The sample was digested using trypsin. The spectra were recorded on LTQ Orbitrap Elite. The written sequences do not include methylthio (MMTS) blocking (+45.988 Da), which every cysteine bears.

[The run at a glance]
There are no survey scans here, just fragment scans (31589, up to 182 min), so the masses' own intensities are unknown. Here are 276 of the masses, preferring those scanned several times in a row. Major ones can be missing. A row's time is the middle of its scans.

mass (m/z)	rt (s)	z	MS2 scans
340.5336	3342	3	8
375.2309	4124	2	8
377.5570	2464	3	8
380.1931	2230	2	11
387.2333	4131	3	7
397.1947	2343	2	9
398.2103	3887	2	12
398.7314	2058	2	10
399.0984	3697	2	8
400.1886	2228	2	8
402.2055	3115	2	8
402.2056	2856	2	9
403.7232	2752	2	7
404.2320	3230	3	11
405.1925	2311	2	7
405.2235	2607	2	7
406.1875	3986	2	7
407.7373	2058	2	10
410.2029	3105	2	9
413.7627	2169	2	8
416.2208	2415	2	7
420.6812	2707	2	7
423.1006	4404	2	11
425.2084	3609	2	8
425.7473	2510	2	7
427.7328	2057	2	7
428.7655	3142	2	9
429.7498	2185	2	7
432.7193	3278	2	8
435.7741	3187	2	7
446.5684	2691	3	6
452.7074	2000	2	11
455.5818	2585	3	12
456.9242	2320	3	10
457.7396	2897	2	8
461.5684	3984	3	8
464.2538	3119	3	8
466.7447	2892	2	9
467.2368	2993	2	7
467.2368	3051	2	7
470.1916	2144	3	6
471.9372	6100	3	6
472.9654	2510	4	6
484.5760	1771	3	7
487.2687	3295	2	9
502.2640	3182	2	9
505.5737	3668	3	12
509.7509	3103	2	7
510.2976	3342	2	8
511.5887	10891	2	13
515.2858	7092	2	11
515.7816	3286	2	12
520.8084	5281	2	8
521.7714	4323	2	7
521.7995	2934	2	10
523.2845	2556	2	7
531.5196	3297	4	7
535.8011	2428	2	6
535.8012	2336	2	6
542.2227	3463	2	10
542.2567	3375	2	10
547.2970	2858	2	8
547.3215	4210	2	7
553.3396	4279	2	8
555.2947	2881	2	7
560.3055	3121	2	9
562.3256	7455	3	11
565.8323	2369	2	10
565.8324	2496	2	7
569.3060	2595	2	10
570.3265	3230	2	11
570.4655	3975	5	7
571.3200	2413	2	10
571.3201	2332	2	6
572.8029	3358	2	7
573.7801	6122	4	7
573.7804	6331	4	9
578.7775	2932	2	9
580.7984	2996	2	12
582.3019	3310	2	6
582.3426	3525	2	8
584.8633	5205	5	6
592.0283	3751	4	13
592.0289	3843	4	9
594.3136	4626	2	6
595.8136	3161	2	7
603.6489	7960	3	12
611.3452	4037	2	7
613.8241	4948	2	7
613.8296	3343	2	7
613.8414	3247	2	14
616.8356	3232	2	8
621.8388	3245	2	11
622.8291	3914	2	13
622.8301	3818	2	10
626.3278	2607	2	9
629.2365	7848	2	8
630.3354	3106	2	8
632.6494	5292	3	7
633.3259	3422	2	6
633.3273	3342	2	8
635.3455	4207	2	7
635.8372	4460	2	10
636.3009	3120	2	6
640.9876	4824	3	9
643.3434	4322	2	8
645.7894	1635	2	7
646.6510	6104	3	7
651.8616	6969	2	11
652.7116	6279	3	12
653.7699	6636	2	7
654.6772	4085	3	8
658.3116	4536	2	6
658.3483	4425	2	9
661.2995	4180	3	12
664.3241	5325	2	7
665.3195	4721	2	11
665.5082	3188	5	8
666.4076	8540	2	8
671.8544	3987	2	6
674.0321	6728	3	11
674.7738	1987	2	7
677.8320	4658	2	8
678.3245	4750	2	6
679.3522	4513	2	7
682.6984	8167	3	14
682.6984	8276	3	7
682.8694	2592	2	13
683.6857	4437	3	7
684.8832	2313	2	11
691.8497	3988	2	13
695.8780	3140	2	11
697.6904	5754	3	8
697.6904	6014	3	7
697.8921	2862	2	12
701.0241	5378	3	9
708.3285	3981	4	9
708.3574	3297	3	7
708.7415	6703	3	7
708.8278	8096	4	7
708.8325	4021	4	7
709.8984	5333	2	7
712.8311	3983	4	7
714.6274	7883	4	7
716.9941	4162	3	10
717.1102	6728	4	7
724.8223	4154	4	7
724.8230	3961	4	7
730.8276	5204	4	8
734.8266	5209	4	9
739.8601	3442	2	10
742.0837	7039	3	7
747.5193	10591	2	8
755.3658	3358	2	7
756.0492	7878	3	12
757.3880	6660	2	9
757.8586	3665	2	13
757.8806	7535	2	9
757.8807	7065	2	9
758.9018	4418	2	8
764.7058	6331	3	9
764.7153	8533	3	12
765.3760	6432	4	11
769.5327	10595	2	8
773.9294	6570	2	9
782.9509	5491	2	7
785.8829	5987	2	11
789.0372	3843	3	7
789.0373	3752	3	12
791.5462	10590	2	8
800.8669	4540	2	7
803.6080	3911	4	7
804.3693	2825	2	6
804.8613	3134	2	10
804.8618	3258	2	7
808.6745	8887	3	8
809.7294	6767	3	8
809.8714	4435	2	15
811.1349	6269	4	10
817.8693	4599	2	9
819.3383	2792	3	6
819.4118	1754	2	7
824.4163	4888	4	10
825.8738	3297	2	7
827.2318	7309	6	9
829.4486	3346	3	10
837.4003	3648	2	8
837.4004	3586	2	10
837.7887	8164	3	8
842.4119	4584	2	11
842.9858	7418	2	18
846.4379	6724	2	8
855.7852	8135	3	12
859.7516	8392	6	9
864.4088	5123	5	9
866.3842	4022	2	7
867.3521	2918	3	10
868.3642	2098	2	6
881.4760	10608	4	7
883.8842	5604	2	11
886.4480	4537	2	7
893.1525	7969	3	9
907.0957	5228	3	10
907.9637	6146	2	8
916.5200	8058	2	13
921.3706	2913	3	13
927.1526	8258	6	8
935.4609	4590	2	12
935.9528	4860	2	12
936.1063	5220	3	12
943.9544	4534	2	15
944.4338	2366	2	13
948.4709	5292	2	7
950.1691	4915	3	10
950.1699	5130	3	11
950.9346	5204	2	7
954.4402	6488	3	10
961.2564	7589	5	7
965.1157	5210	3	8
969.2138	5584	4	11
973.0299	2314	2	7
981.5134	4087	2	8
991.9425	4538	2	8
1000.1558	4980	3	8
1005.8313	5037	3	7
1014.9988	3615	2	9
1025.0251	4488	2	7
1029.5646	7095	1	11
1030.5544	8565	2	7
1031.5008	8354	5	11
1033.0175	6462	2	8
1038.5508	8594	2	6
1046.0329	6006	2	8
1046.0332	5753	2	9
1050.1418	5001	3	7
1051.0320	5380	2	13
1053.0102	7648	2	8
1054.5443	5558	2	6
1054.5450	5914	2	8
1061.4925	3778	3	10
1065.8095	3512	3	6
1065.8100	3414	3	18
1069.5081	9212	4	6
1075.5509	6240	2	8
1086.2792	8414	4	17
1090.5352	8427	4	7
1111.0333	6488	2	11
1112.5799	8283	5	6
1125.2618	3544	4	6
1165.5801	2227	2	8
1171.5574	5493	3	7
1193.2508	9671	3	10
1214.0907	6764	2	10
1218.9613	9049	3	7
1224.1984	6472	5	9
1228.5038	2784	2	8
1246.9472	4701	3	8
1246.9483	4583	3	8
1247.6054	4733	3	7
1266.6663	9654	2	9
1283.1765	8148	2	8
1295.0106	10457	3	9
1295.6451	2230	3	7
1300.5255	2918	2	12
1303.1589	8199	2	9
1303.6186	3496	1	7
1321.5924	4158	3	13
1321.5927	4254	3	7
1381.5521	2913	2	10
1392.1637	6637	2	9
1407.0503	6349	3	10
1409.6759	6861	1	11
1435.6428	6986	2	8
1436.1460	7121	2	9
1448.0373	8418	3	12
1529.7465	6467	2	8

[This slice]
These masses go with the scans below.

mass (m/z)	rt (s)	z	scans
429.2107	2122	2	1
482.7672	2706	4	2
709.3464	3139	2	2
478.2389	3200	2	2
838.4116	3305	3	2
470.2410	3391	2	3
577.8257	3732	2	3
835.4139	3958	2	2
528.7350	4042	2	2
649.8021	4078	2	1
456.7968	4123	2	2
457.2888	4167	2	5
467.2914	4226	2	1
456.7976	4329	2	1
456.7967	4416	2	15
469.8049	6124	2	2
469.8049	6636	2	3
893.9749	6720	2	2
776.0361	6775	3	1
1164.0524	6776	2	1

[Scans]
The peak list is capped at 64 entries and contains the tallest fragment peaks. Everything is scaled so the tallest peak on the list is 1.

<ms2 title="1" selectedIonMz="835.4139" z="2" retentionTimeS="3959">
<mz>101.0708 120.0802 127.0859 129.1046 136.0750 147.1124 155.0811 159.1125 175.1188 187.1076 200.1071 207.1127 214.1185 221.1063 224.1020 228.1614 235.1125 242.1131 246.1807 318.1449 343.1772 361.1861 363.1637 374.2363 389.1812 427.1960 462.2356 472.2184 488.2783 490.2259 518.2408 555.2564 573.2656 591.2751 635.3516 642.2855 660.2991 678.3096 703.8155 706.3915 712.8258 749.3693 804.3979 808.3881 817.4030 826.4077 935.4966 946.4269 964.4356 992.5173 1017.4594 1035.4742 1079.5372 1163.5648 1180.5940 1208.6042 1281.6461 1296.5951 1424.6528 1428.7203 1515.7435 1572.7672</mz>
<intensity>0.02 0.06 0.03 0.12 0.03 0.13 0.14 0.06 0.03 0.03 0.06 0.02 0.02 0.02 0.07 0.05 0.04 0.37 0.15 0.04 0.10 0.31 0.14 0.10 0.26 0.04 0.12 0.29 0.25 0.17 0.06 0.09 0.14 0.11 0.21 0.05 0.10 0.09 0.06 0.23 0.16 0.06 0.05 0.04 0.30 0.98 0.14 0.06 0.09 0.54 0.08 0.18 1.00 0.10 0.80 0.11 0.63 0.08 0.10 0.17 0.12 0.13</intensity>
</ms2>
Peak assignments:
147.1124: y1
246.1807: y2
374.2363: y3
488.2783: y4
635.3516: y5
706.3915: y6
935.4966: y8
992.5173: y9
1079.5372: y10
1180.5940: y11
1281.6461: y12
1428.7203: y13
1515.7435: y14
1572.7672: y15
155.0811: b2
242.1131: b3
389.1812: b4
490.2259: b5
591.2751: b6
678.3096: b7
964.4356: b10
1035.4742: b11
1296.5951: b13
1424.6528: b14
1163.5648: y11-NH3
749.3693: y14-H2O^2
224.1020: b3-H2O
472.2184: b5-H2O
573.2656: b6-H2O
660.2991: b7-H2O
946.4269: b10-H2O
1017.4594: b11-H2O
127.0859: a2
214.1185: a3
361.1861: a4
462.2356: a5
826.4077: precursor-H2O^2
101.0708: imm Q
120.0802: imm F
Peptide candidates:
1. PGSFTTSGTQAFNQVK - 99%

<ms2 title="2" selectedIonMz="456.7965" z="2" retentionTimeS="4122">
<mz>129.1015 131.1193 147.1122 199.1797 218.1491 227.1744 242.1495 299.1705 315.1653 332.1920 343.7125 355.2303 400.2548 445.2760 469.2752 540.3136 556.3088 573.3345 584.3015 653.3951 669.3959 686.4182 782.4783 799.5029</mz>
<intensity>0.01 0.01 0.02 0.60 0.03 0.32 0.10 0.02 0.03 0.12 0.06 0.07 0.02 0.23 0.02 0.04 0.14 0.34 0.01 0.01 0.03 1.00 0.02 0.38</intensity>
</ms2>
Peak assignments:
147.1122: y1
218.1491: y2
332.1920: y3
445.2760: y4
573.3345: y5
686.4182: y6
343.7125: y6^2
799.5029: y7
400.2548: y7^2
227.1744: b2
129.1015: y1-H2O
315.1653: y3-NH3
556.3088: y5-NH3
669.3959: y6-NH3
782.4783: y7-NH3
199.1797: a2
242.1495: internal-IQ
299.1705: internal-LNA
355.2303: internal-LIQ
469.2752: internal-IQLN
Peptide candidates:
1. ILIQLNAK - 99%

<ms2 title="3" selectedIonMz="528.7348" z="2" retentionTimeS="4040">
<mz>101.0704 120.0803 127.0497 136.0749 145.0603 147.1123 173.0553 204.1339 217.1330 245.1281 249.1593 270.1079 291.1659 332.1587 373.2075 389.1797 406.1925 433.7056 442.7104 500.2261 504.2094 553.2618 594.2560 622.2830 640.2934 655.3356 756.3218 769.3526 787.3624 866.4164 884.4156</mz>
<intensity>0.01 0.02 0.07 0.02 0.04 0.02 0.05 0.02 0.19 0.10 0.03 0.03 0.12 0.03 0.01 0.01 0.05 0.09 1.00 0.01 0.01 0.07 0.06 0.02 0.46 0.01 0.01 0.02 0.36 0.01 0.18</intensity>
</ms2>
Peak assignments:
147.1123: y1
204.1339: y2
291.1659: y3
406.1925: y4
553.2618: y5
640.2934: y6
787.3624: y7
884.4156: y8
442.7104: y8^2
500.2261: y9^2
173.0553: b2
270.1079: b3
504.2094: b5
622.2830: y6-H2O
769.3526: y7-H2O
433.7056: y8-H2O^2
145.0603: a2
217.1330: internal-PF-CO
245.1281: internal-PF
332.1587: internal-PFS
594.2560: internal-PFSFD
120.0803: imm F
Peptide candidates:
1. GDPFSFDSGK - 99%

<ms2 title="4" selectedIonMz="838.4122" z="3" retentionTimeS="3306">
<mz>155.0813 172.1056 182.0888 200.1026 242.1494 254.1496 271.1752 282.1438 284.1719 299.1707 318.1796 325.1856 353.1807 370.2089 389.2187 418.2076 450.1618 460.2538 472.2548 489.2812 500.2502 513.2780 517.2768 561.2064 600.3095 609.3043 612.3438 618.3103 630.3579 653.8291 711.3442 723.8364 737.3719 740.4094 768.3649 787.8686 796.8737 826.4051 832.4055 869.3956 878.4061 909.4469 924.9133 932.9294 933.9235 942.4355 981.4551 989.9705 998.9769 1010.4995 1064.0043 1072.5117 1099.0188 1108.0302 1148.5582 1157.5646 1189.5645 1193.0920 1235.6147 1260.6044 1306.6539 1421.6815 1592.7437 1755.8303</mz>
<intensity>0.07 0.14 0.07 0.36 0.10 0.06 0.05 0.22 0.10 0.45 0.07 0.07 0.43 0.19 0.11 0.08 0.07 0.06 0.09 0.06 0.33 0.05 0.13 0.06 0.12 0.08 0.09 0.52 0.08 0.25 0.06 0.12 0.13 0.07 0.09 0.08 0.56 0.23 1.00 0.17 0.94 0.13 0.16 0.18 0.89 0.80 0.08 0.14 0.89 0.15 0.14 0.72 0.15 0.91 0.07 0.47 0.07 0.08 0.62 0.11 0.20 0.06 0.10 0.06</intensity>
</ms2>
Peak assignments:
284.1719: y2
513.2780: y4
600.3095: y5
737.3719: y6
909.4469: y8
1010.4995: y9
1235.6147: y11
618.3103: y11^2
1306.6539: y12
653.8291: y12^2
1421.6815: y13
711.3442: y13^2
768.3649: y14^2
1592.7437: y15
796.8737: y15^2
878.4061: y16^2
942.4355: y17^2
998.9769: y18^2
1072.5117: y19^2
1108.0302: y20^2
1157.5646: y21^2
1193.0920: y22^2
200.1026: b2
299.1707: b3
370.2089: b4
517.2768: b5
630.3579: b6
609.3043: y11-H2O^2
787.8686: y15-H2O^2
869.3956: y16-H2O^2
933.9235: y17-NH3^2
989.9705: y18-H2O^2
1064.0043: y19-NH3^2
1099.0188: y20-H2O^2
1148.5582: y21-H2O^2
282.1438: b3-NH3
353.1807: b4-NH3
500.2502: b5-NH3
740.4094: b7-H2O
1189.5645: b11-H2O
1260.6044: b12-H2O
172.1056: a2
271.1752: a3
489.2812: a5
832.4055: precursor-H2O^3
242.1494: internal-IQ
318.1796: internal-VAF
389.2187: internal-FIQ
450.1618: internal-YGND
460.2538: internal-AFIQ
Peptide candidates:
1. QAVAFIQYGNDAPQTATHSTQHK - 99%

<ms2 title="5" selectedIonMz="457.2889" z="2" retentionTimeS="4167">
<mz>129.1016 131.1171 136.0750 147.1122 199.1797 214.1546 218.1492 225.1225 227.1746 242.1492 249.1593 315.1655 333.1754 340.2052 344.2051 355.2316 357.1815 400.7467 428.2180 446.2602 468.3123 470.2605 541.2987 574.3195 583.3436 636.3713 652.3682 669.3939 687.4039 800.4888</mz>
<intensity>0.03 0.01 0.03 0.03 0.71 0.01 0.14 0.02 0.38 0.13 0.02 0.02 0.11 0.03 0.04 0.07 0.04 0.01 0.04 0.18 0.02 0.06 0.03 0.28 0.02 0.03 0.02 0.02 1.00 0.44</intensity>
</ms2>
Against scan 2, this peptide measures about 0.98 Da heavier. Recurring here: that scan's b2, y1 and y2. Moved by the same mass, divided by the ion's charge: that scan's y3 to 333.1754, y4 to 446.2602, y5 to 574.3195, y6 to 687.4039, y6^2 to 344.2051.
Peak assignments:
147.1122: y1
218.1492: y2
333.1754: y3
446.2602: y4
574.3195: y5
687.4039: y6
344.2051: y6^2
800.4888: y7
400.7467: y7^2
227.1746: b2
468.3123: b4
129.1016: y1-H2O
315.1655: y3-H2O
199.1797: a2
214.1546: internal-IQ-CO
242.1492: internal-IQ
355.2316: internal-LIQ
470.2605: internal-IQLN[Deamidated]
Peptide candidates:
1. ILIQLN[Deamidated]AK - 99%

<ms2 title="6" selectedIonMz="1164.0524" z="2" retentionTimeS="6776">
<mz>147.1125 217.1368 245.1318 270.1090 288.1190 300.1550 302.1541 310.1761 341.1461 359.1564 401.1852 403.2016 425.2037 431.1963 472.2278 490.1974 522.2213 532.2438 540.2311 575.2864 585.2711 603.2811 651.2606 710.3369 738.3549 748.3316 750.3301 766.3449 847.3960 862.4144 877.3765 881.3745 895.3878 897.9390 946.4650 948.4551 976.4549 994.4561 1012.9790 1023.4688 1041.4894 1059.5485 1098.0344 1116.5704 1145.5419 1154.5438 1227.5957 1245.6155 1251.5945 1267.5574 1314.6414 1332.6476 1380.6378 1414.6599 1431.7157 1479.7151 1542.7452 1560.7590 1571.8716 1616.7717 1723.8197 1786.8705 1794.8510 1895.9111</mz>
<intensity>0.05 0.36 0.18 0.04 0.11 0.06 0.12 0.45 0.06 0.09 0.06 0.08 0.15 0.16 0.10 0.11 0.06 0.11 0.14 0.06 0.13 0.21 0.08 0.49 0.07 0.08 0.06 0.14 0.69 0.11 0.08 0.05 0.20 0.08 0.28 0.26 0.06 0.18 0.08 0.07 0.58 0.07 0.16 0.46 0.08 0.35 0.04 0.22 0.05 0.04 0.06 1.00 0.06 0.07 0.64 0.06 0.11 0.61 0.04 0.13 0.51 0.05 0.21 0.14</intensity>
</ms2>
Peak assignments:
147.1125: y1
310.1761: y2
425.2037: y3
540.2311: y4
710.3369: y6
847.3960: y7
946.4650: y8
1059.5485: y9
1116.5704: y10
1245.6155: y11
1332.6476: y12
1431.7157: y13
1560.7590: y14
1723.8197: y15
862.4144: y15^2
1794.8510: y16
897.9390: y16^2
1895.9111: y17
948.4551: y17^2
1012.9790: y18^2
1041.4894: y19^2
1098.0344: y20^2
245.1318: b2
302.1541: b3
431.1963: b4
532.2438: b5
603.2811: b6
766.3449: b7
895.3878: b8
994.4561: b9
1267.5574: b12
1380.6378: b13
1479.7151: b14
1616.7717: b15
1786.8705: b17
522.2213: y4-H2O
1227.5957: y11-H2O
1314.6414: y12-H2O
1542.7452: y14-H2O
585.2711: b6-H2O
748.3316: b7-H2O
877.3765: b8-H2O
976.4549: b9-H2O
217.1368: a2
403.2016: a4
575.2864: a6
738.3549: a7
1154.5438: precursor-H2O^2
270.1090: internal-GET-H2O
288.1190: internal-GET
300.1550: internal-IGE
359.1564: internal-GETA
Peptide candidates:
1. MIGETAYEVSEGLVHGLDDYK at M+1 - 99%

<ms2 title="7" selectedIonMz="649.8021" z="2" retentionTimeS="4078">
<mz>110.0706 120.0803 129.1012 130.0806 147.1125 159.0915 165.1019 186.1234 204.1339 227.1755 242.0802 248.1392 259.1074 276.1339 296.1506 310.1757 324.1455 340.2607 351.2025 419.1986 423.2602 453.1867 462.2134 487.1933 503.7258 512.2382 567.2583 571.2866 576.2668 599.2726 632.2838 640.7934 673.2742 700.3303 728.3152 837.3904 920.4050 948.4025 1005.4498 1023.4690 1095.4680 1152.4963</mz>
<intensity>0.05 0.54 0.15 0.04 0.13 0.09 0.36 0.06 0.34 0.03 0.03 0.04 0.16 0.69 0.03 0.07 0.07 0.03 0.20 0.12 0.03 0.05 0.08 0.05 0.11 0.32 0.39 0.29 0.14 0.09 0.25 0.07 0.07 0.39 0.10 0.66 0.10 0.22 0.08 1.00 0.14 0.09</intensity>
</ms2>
Peak assignments:
147.1125: y1
204.1339: y2
351.2025: y3
571.2866: y5
700.3303: y6
837.3904: y7
419.1986: y7^2
1023.4690: y8
512.2382: y8^2
576.2668: y9^2
276.1339: b2
462.2134: b3
599.2726: b4
728.3152: b5
948.4025: b7
1095.4680: b8
1152.4963: b9
129.1012: y1-H2O
186.1234: y2-H2O
1005.4498: y8-H2O
503.7258: y8-NH3^2
567.2583: y9-H2O^2
259.1074: b2-NH3
248.1392: a2
920.4050: a7
640.7934: precursor-H2O^2
296.1506: internal-WH-CO
324.1455: internal-WH
453.1867: internal-WHE
487.1933: internal-HEGY
110.0706: imm H
120.0803: imm F
159.0915: imm W
Peptide candidates:
1. FQWHEGYFGK - 99%

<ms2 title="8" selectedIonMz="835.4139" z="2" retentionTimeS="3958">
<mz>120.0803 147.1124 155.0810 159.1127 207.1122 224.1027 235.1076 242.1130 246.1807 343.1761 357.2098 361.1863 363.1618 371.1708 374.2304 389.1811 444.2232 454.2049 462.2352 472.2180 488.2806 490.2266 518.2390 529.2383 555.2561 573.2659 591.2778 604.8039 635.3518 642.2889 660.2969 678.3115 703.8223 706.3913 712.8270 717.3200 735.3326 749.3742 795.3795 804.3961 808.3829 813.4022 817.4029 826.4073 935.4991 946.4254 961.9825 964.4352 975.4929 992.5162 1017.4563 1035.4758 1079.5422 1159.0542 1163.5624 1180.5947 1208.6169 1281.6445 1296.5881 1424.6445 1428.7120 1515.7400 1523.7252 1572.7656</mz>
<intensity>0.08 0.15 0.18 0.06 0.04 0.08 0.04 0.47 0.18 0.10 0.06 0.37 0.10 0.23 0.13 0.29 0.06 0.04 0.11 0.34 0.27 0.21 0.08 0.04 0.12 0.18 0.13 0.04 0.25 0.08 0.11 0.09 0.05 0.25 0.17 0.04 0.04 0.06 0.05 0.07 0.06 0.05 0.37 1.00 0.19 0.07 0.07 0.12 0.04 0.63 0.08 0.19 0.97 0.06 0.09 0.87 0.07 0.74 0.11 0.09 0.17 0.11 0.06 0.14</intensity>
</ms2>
The same precursor as scan 1 and at about the same time. Recurring here: scan 1's y8, y9, y10, y11, y12, y13, y14 and y15.
Peak assignments:
147.1124: y1
246.1807: y2
488.2806: y4
635.3518: y5
706.3913: y6
935.4991: y8
992.5162: y9
1079.5422: y10
1180.5947: y11
1281.6445: y12
1428.7120: y13
1515.7400: y14
1572.7656: y15
155.0810: b2
242.1130: b3
389.1811: b4
490.2266: b5
591.2778: b6
678.3115: b7
735.3326: b8
964.4352: b10
1035.4758: b11
1296.5881: b13
1424.6445: b14
1523.7252: b15
357.2098: y3-NH3
975.4929: y9-NH3
1163.5624: y11-NH3
749.3742: y14-H2O^2
224.1027: b3-H2O
371.1708: b4-H2O
472.2180: b5-H2O
573.2659: b6-H2O
660.2969: b7-H2O
717.3200: b8-H2O
946.4254: b10-H2O
1017.4563: b11-H2O
361.1863: a4
462.2352: a5
826.4073: precursor-H2O^2
207.1122: internal-SF-CO
235.1076: internal-SF
120.0803: imm F
Peptide candidates:
1. PGSFTTSGTQAFNQVK - 99%

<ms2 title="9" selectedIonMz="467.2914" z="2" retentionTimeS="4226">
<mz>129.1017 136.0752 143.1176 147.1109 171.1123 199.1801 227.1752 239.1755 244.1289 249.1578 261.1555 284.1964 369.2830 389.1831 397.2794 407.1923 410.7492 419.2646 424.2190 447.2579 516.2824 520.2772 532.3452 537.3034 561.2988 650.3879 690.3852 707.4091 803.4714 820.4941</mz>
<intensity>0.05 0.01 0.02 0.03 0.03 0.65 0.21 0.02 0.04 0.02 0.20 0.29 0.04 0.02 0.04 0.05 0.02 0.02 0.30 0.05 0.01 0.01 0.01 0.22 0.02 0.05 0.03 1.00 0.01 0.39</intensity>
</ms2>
Peak assignments:
147.1109: y1
261.1555: y2
424.2190: y3
537.3034: y4
650.3879: y5
707.4091: y6
820.4941: y7
410.7492: y7^2
227.1752: b2
284.1964: b3
397.2794: b4
129.1017: y1-H2O
244.1289: y2-NH3
407.1923: y3-NH3
520.2772: y4-NH3
690.3852: y6-NH3
803.4714: y7-NH3
199.1801: a2
369.2830: a4
143.1176: internal-LG-CO
171.1123: internal-LG
447.2579: internal-GIIY
136.0752: imm Y
Peptide candidates:
1. ILGIIYNK - 99%

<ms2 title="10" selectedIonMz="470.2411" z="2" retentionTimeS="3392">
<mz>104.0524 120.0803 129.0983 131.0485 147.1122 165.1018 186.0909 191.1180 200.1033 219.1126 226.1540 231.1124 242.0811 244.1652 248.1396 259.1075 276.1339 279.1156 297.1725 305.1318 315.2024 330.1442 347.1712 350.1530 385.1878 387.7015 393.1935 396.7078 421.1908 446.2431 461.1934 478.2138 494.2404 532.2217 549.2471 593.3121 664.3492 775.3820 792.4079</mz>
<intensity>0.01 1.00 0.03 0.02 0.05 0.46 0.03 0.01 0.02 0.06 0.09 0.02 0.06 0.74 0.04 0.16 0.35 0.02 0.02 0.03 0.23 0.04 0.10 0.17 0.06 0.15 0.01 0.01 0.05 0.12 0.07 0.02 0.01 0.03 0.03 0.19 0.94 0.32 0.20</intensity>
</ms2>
Peak assignments:
147.1122: y1
244.1652: y2
315.2024: y3
446.2431: y4
593.3121: y5
664.3492: y6
792.4079: y7
396.7078: y7^2
276.1339: b2
347.1712: b3
494.2404: b4
226.1540: y2-H2O
775.3820: y7-NH3
259.1075: b2-NH3
330.1442: b3-NH3
248.1396: a2
191.1180: internal-AF-CO
200.1033: internal-QA
219.1126: internal-AF
279.1156: internal-FM
350.1530: internal-AFM
421.1908: internal-AFMA
478.2138: internal-QAFM
104.0524: imm M
120.0803: imm F
Peptide candidates:
1. FQAFMAPK - 99%

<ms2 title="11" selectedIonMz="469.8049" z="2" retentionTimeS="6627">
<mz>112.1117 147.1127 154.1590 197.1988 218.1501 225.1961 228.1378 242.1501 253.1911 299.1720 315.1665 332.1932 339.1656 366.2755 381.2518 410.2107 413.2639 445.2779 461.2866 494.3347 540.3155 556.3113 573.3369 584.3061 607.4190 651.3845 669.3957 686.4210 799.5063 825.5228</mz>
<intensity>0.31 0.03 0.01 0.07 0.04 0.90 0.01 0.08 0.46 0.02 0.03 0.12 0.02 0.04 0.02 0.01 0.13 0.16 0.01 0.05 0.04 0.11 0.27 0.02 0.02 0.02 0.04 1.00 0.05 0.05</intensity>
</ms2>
Relative to scan 2, the neutral mass is about 26.02 Da heavier. Recurring here: scan 2's y1, y2, y3, y4, y5, y6 and y7. Shifted by that mass: that scan's b2 to 253.1911.
Peak assignments:
147.1127: y1
218.1501: y2
332.1932: y3
445.2779: y4
573.3369: y5
686.4210: y6
799.5063: y7
253.1911: b2
366.2755: b3
494.3347: b4
607.4190: b5
315.1665: y3-NH3
556.3113: y5-NH3
669.3957: y6-NH3
112.1117: a1
225.1961: a2
242.1501: internal-IQ
299.1720: internal-LNA
Peptide candidates:
1. [Delta:H(2)C(2)]-ILIQLNAK - 70%

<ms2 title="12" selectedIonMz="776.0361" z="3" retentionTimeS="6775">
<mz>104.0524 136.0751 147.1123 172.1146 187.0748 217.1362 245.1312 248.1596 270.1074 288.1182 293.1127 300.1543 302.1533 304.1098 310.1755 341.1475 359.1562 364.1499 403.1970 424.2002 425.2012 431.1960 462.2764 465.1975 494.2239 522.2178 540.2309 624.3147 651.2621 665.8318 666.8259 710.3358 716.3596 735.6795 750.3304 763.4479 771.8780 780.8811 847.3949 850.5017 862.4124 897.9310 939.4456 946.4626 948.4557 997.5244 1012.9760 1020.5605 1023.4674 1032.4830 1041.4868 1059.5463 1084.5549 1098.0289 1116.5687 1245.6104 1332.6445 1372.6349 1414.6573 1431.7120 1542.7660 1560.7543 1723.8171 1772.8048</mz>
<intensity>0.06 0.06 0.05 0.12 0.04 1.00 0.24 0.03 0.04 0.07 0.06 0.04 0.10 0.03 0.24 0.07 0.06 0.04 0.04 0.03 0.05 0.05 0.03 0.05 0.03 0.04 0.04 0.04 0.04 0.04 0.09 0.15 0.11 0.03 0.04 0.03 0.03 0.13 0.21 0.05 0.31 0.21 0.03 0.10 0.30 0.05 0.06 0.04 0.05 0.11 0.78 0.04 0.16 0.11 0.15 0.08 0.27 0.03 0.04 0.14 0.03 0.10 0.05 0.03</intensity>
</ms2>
Peak assignments:
147.1123: y1
310.1755: y2
425.2012: y3
540.2309: y4
710.3358: y6
847.3949: y7
424.2002: y7^2
946.4626: y8
1059.5463: y9
1116.5687: y10
1245.6104: y11
1332.6445: y12
666.8259: y12^2
1431.7120: y13
716.3596: y13^2
1560.7543: y14
780.8811: y14^2
1723.8171: y15
862.4124: y15^2
897.9310: y16^2
948.4557: y17^2
1012.9760: y18^2
1041.4868: y19^2
1098.0289: y20^2
245.1312: b2
302.1533: b3
431.1960: b4
522.2178: y4-H2O
771.8780: y14-H2O^2
939.4456: y17-H2O^2
1032.4830: y19-H2O^2
217.1362: a2
270.1074: internal-GET-H2O
288.1182: internal-GET
293.1127: internal-YE
300.1543: internal-IGE
359.1562: internal-GETA
364.1499: internal-AYE
465.1975: internal-ETAY
104.0524: imm M
136.0751: imm Y
Peptide candidates:
1. MIGETAYEVSEGLVHGLDDYK - 99%

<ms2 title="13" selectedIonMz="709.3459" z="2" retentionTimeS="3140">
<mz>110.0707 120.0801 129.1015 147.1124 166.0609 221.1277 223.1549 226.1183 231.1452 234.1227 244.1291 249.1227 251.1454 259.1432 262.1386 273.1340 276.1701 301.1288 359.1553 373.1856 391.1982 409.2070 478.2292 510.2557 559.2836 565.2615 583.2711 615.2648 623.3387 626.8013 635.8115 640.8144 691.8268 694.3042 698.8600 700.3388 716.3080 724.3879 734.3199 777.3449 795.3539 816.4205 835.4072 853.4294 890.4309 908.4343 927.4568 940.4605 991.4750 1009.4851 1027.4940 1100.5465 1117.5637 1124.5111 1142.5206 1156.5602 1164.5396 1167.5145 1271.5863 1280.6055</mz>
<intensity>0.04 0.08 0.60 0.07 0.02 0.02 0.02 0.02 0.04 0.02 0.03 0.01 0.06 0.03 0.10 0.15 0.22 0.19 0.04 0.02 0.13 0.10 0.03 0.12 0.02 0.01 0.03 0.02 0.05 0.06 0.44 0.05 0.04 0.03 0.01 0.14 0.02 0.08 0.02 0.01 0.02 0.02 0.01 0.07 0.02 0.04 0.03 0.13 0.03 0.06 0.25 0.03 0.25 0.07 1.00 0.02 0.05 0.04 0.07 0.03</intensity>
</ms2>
Peak assignments: no ion series assigned
Peptide candidates: none found

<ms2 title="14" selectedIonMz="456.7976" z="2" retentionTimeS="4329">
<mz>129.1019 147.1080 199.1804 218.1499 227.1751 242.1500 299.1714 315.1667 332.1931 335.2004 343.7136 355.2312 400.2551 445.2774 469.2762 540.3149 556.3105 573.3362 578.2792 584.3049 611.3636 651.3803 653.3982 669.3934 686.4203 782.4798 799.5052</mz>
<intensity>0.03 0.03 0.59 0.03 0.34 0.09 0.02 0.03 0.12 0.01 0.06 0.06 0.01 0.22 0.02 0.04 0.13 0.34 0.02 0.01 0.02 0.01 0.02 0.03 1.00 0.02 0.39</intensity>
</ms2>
The same precursor as scan 2, but 3 min later. Recurring here: scan 2's y2, y3, y4, y5, y6, y6^2, y7 and y7^2.
Peak assignments:
218.1499: y2
332.1931: y3
445.2774: y4
573.3362: y5
686.4203: y6
343.7136: y6^2
799.5052: y7
400.2551: y7^2
227.1751: b2
129.1019: y1-H2O
315.1667: y3-NH3
556.3105: y5-NH3
669.3934: y6-NH3
335.2004: y6-NH3^2
782.4798: y7-NH3
199.1804: a2
242.1500: internal-IQ
299.1714: internal-LNA
355.2312: internal-LIQ
469.2762: internal-IQLN
Peptide candidates:
1. ILIQLNAK - 95%

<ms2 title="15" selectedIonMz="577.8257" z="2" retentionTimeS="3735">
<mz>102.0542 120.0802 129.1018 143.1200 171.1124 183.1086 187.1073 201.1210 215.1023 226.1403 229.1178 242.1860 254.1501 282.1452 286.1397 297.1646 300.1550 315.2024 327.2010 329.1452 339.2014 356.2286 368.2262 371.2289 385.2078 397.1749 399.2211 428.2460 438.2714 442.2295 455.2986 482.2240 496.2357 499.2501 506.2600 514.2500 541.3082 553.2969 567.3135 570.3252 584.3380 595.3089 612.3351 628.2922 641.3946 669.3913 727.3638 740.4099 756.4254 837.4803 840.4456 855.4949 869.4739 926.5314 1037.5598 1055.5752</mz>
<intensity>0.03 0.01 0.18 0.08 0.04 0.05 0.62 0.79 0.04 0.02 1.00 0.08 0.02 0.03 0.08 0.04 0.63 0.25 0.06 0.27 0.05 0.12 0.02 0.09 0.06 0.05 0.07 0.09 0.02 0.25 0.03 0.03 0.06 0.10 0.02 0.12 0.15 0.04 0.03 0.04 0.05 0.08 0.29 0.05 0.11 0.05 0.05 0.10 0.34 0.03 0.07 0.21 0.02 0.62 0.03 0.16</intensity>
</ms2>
Peak assignments:
187.1073: y2
315.2024: y3
641.3946: y6
756.4254: y7
855.4949: y8
428.2460: y8^2
926.5314: y9
1055.5752: y10
229.1178: b2
300.1550: b3
399.2211: b4
514.2500: b5
727.3638: b7
840.4456: b8
837.4803: y8-H2O
1037.5598: y10-H2O
282.1452: b3-H2O
496.2357: b5-H2O
595.3089: b6-H2O
201.1210: a2
371.2289: a4
171.1124: internal-AV
215.1023: internal-VD
242.1860: internal-LK
286.1397: internal-AVD
327.2010: internal-VNL
329.1452: internal-DVN
356.2286: internal-NLK
385.2078: internal-AVDV
442.2295: internal-DVNL
455.2986: internal-VNLK
102.0542: imm E
Peptide candidates:
1. VEAVDVNLKPA - 99%

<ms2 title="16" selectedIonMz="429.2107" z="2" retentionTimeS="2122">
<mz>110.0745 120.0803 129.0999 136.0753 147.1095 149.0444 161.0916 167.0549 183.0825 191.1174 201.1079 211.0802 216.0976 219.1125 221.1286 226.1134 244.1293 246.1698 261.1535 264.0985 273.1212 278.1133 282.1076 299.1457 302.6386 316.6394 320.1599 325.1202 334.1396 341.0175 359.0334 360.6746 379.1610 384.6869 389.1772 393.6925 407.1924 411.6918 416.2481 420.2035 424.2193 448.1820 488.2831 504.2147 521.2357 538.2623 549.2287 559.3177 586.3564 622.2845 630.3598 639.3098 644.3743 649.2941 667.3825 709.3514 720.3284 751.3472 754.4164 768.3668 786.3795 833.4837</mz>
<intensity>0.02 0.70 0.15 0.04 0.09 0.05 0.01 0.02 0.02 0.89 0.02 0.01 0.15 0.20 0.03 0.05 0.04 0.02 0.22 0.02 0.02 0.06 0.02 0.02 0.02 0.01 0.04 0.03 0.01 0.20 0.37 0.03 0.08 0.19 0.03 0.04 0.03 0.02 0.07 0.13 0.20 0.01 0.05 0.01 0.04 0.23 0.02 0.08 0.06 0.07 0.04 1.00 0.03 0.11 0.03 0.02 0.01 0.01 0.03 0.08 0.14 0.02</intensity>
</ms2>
Peak assignments:
261.1535: y2
424.2193: y3
538.2623: y4
639.3098: y5
786.3795: y6
393.6925: y6^2
219.1125: b2
320.1599: b3
244.1293: y2-NH3
407.1924: y3-NH3
521.2357: y4-NH3
622.2845: y5-NH3
768.3668: y6-H2O
384.6869: y6-H2O^2
191.1174: a2
420.2035: precursor-H2O^2
216.0976: internal-TN
278.1133: internal-NY
379.1610: internal-TNY
120.0803: imm F
136.0753: imm Y
Peptide candidates:
1. AFTNYNK - 99%

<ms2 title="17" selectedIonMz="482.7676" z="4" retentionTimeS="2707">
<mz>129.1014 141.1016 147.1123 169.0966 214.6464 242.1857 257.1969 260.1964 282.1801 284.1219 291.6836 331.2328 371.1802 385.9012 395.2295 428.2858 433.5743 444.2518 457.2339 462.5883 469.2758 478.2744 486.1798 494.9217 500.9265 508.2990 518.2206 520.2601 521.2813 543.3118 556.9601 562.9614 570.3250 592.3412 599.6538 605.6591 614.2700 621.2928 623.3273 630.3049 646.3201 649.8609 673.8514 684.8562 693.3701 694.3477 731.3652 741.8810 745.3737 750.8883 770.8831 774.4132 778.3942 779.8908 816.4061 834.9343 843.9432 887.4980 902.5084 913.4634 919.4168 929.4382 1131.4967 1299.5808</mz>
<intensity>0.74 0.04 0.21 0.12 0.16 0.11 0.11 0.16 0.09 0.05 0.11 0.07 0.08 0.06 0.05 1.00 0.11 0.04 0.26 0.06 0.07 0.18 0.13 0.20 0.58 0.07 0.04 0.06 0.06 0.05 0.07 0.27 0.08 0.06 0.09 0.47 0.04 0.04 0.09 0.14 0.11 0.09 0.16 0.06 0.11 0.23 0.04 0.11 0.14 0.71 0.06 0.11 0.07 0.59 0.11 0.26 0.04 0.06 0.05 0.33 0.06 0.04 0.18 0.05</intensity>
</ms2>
Peak assignments:
147.1123: y1
260.1964: y2
331.2328: y3
428.2858: y4
214.6464: y4^2
543.3118: y5
745.3737: y7
816.4061: y8
913.4634: y9
457.2339: y9^2
521.2813: y10^2
623.3273: y12^2
673.8514: y13^2
731.3652: y14^2
779.8908: y15^2
520.2601: y15^3
843.9432: y16^2
562.9614: y16^3
605.6591: y17^3
242.1857: b2
291.6836: b5^2
887.4980: b8
444.2518: b8^2
508.2990: b9^2
592.3412: b11^2
395.2295: b11^3
649.8609: b12^2
433.5743: b12^3
693.3701: b13^2
462.5883: b13^3
750.8883: b14^2
500.9265: b14^3
834.9343: b16^2
556.9601: b16^3
129.1014: y1-H2O
770.8831: y15-H2O^2
684.8562: b13-NH3^2
741.8810: b14-H2O^2
141.1016: internal-PA-CO
169.0966: internal-PA
257.1969: internal-KK
282.1801: internal-PAI
284.1219: internal-PAD
469.2758: internal-KKPD
486.1798: internal-PADSD
518.2206: internal-PDTGF
646.3201: internal-PDTGFK
Peptide candidates:
1. LKKPDTGFKPADSDPAIK - 99%

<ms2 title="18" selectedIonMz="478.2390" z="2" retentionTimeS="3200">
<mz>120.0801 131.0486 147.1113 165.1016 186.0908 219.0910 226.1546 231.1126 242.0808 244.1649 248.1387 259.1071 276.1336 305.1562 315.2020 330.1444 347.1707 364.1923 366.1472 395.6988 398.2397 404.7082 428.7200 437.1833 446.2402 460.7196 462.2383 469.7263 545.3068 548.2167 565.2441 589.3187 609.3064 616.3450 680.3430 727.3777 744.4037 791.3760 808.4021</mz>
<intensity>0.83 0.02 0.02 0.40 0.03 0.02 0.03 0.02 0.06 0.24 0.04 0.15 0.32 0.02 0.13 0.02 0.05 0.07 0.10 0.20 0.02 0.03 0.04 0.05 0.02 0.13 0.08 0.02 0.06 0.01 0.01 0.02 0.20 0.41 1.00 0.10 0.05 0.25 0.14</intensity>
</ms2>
Against scan 10, the neutral mass is about 16.00 Da heavier. Recurring here: scan 10's b2, b3, y1, y2 and y3. Shifted by that mass, divided by the ion's charge: that scan's y4 to 462.2383, y5 to 609.3064, y6 to 680.3430, y7 to 808.4021, y7^2 to 404.7082.
Peak assignments:
147.1113: y1
244.1649: y2
315.2020: y3
462.2383: y4
609.3064: y5
305.1562: y5^2
680.3430: y6
808.4021: y7
404.7082: y7^2
276.1336: b2
347.1707: b3
226.1546: y2-H2O
398.2397: y4-CH4SO
545.3068: y5-CH4SO
616.3450: y6-CH4SO
744.4037: y7-CH4SO
791.3760: y7-NH3
259.1071: b2-NH3
330.1444: b3-NH3
248.1387: a2
446.2402: precursor-CH4SO^2
469.7263: precursor-NH3^2
366.1472: internal-AFM[Oxidation]
437.1833: internal-AFM[Oxidation]A
120.0801: imm F
Peptide candidates:
1. FQAFM[Oxidation]APK - 99%

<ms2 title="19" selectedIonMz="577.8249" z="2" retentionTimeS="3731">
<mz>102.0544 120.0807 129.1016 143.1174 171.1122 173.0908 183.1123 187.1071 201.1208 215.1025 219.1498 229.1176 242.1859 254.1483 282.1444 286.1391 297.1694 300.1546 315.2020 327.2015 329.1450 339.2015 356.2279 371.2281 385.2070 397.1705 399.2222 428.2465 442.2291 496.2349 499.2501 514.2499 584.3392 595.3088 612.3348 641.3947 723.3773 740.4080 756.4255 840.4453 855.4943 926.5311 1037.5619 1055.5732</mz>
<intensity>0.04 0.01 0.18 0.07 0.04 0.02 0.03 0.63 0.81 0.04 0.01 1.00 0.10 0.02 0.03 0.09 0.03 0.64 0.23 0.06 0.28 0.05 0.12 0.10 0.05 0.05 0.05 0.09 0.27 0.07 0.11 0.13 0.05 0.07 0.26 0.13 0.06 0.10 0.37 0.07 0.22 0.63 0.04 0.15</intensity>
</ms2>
The same precursor as scan 15 and at about the same time. Shared peaks include that scan's y2, y3, y6, y7, y8, y8^2, y9 and y10.
Peak assignments:
187.1071: y2
315.2020: y3
641.3947: y6
756.4255: y7
855.4943: y8
428.2465: y8^2
926.5311: y9
1055.5732: y10
229.1176: b2
300.1546: b3
399.2222: b4
514.2499: b5
840.4453: b8
1037.5619: y10-H2O
282.1444: b3-H2O
496.2349: b5-H2O
595.3088: b6-H2O
201.1208: a2
371.2281: a4
143.1174: internal-AV-CO
171.1122: internal-AV
215.1025: internal-VD
242.1859: internal-LK
286.1391: internal-AVD
327.2015: internal-VNL
329.1450: internal-DVN
356.2279: internal-NLK
385.2070: internal-AVDV
442.2291: internal-DVNL
102.0544: imm E
Peptide candidates:
1. VEAVDVNLKPA - 99%

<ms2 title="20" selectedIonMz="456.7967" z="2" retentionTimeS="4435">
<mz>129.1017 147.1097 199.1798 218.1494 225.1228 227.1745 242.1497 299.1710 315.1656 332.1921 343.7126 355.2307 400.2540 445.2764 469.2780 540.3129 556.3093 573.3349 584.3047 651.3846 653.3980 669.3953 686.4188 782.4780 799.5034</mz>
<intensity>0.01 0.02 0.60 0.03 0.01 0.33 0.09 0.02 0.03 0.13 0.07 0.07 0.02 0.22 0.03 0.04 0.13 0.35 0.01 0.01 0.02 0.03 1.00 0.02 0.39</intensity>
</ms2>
Same precursor as scan 2, but 5 min later. The peaks in common include that scan's y2, y3, y4, y5, y6, y6^2, y7 and y7^2.
Peak assignments:
218.1494: y2
332.1921: y3
445.2764: y4
573.3349: y5
686.4188: y6
343.7126: y6^2
799.5034: y7
400.2540: y7^2
227.1745: b2
129.1017: y1-H2O
315.1656: y3-NH3
556.3093: y5-NH3
669.3953: y6-NH3
782.4780: y7-NH3
199.1798: a2
242.1497: internal-IQ
299.1710: internal-LNA
355.2307: internal-LIQ
469.2780: internal-IQLN
Peptide candidates:
1. ILIQLNAK - 95%

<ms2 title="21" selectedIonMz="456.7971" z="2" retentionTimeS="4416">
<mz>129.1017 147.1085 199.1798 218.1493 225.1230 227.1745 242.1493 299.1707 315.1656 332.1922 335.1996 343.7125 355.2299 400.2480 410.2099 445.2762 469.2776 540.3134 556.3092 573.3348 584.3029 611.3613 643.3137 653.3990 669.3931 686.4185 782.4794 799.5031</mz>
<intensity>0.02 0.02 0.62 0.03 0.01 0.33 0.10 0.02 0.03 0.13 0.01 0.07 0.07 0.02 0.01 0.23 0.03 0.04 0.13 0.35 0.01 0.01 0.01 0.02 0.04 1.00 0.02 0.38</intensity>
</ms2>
Same precursor as scan 20 and at about the same time. The peaks in common include that scan's b2, y2, y3, y4, y5, y6, y6^2 and y7.
Peak assignments:
218.1493: y2
332.1922: y3
445.2762: y4
573.3348: y5
686.4185: y6
343.7125: y6^2
799.5031: y7
227.1745: b2
129.1017: y1-H2O
315.1656: y3-NH3
556.3092: y5-NH3
669.3931: y6-NH3
335.1996: y6-NH3^2
782.4794: y7-NH3
199.1798: a2
242.1493: internal-IQ
299.1707: internal-LNA
469.2776: internal-IQLN
Peptide candidates:
1. ILIQLNAK - 98%

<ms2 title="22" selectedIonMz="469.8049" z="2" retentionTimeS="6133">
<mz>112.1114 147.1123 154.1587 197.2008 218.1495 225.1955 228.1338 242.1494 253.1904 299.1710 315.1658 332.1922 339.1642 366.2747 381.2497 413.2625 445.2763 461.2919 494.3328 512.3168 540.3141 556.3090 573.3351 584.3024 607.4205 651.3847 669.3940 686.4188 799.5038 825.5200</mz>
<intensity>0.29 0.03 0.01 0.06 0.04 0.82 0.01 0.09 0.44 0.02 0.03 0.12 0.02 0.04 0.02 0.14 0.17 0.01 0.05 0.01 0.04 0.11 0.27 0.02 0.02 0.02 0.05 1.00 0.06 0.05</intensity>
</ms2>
Against scan 14, the neutral mass is about 26.01 Da heavier. The peaks in common include that scan's y2, y3, y4, y5, y6 and y7. Moved by the same mass: scan 14's b2 to 253.1904.
Peak assignments:
147.1123: y1
218.1495: y2
332.1922: y3
445.2763: y4
573.3351: y5
686.4188: y6
799.5038: y7
253.1904: b2
366.2747: b3
494.3328: b4
607.4205: b5
315.1658: y3-NH3
556.3090: y5-NH3
669.3940: y6-NH3
112.1114: a1
225.1955: a2
461.2919: precursor-NH3^2
228.1338: internal-LN
242.1494: internal-IQ
299.1710: internal-LNA
Peptide candidates:
1. [Delta:H(2)C(2)]-ILIQLNAK - 70%

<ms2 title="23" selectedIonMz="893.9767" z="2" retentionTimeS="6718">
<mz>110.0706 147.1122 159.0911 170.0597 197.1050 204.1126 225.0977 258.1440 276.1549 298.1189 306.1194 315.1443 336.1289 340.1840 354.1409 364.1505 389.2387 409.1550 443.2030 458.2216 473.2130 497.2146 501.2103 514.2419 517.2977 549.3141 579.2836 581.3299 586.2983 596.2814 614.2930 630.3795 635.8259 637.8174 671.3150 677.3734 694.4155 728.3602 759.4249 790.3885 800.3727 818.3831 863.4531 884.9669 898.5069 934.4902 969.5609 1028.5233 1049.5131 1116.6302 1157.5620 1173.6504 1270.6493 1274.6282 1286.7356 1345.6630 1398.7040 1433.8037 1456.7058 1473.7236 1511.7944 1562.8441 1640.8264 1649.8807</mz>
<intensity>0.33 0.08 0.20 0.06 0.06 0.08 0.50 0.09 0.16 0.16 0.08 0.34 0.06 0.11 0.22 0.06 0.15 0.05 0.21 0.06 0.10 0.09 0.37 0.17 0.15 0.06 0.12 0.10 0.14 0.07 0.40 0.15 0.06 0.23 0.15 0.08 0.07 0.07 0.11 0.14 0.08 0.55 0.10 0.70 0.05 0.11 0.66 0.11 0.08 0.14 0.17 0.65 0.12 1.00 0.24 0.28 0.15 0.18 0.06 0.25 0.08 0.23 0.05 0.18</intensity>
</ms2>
Peak assignments:
147.1122: y1
276.1549: y2
389.2387: y3
517.2977: y4
630.3795: y5
759.4249: y6
969.5609: y8
1116.6302: y9
1173.6504: y10
1286.7356: y11
1433.8037: y12
1562.8441: y13
1649.8807: y14
225.0977: b2
354.1409: b3
501.2103: b4
614.2930: b5
671.3150: b6
818.3831: b7
458.2216: b8^2
1028.5233: b9
1157.5620: b10
579.2836: b10^2
1270.6493: b11
635.8259: b11^2
1398.7040: b12
1511.7944: b13
1640.8264: b14
258.1440: y2-H2O
336.1289: b3-H2O
596.2814: b5-H2O
800.3727: b7-H2O
197.1050: a2
473.2130: a4
586.2983: a5
790.3885: a7
884.9669: precursor-H2O^2
340.1840: internal-PIE
364.1505: internal-SEF
581.3299: internal-PIELQ
694.4155: internal-PIELQI
110.0706: imm H
Peptide candidates:
1. HSEFIGFPIELQIEK - 99%
Likely interfering peptide: WQQAPQDAWQNLFR [z=2] - b2 315.1443, b3 443.2030, b4 514.2419, y4 549.3141, y5 677.3734, y6 863.4531, y7 934.4902, y8 1049.5131, y10 1274.6282, y11 1345.6630, y12 1473.7236

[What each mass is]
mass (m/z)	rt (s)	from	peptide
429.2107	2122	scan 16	AFTNYNK
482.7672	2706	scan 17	LKKPDTGFKPADSDPAIK
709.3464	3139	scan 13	unknown
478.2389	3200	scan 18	FQAFM[Oxidation]APK
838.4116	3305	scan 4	QAVAFIQYGNDAPQTATHSTQHK
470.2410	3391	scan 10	FQAFMAPK
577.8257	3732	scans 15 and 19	VEAVDVNLKPA
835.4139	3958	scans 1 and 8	PGSFTTSGTQAFNQVK
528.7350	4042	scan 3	GDPFSFDSGK
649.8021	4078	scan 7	FQWHEGYFGK
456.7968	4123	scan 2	ILIQLNAK
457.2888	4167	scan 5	ILIQLN[Deamidated]AK
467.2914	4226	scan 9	ILGIIYNK
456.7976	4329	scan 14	ILIQLNAK
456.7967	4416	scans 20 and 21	ILIQLNAK
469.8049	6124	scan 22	[Delta:H(2)C(2)]-ILIQLNAK (uncertain)
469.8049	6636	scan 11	[Delta:H(2)C(2)]-ILIQLNAK (uncertain)
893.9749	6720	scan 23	HSEFIGFPIELQIEK
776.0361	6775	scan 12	MIGETAYEVSEGLVHGLDDYK
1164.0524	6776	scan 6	MIGETAYEVSEGLVHGLDDYK at M+1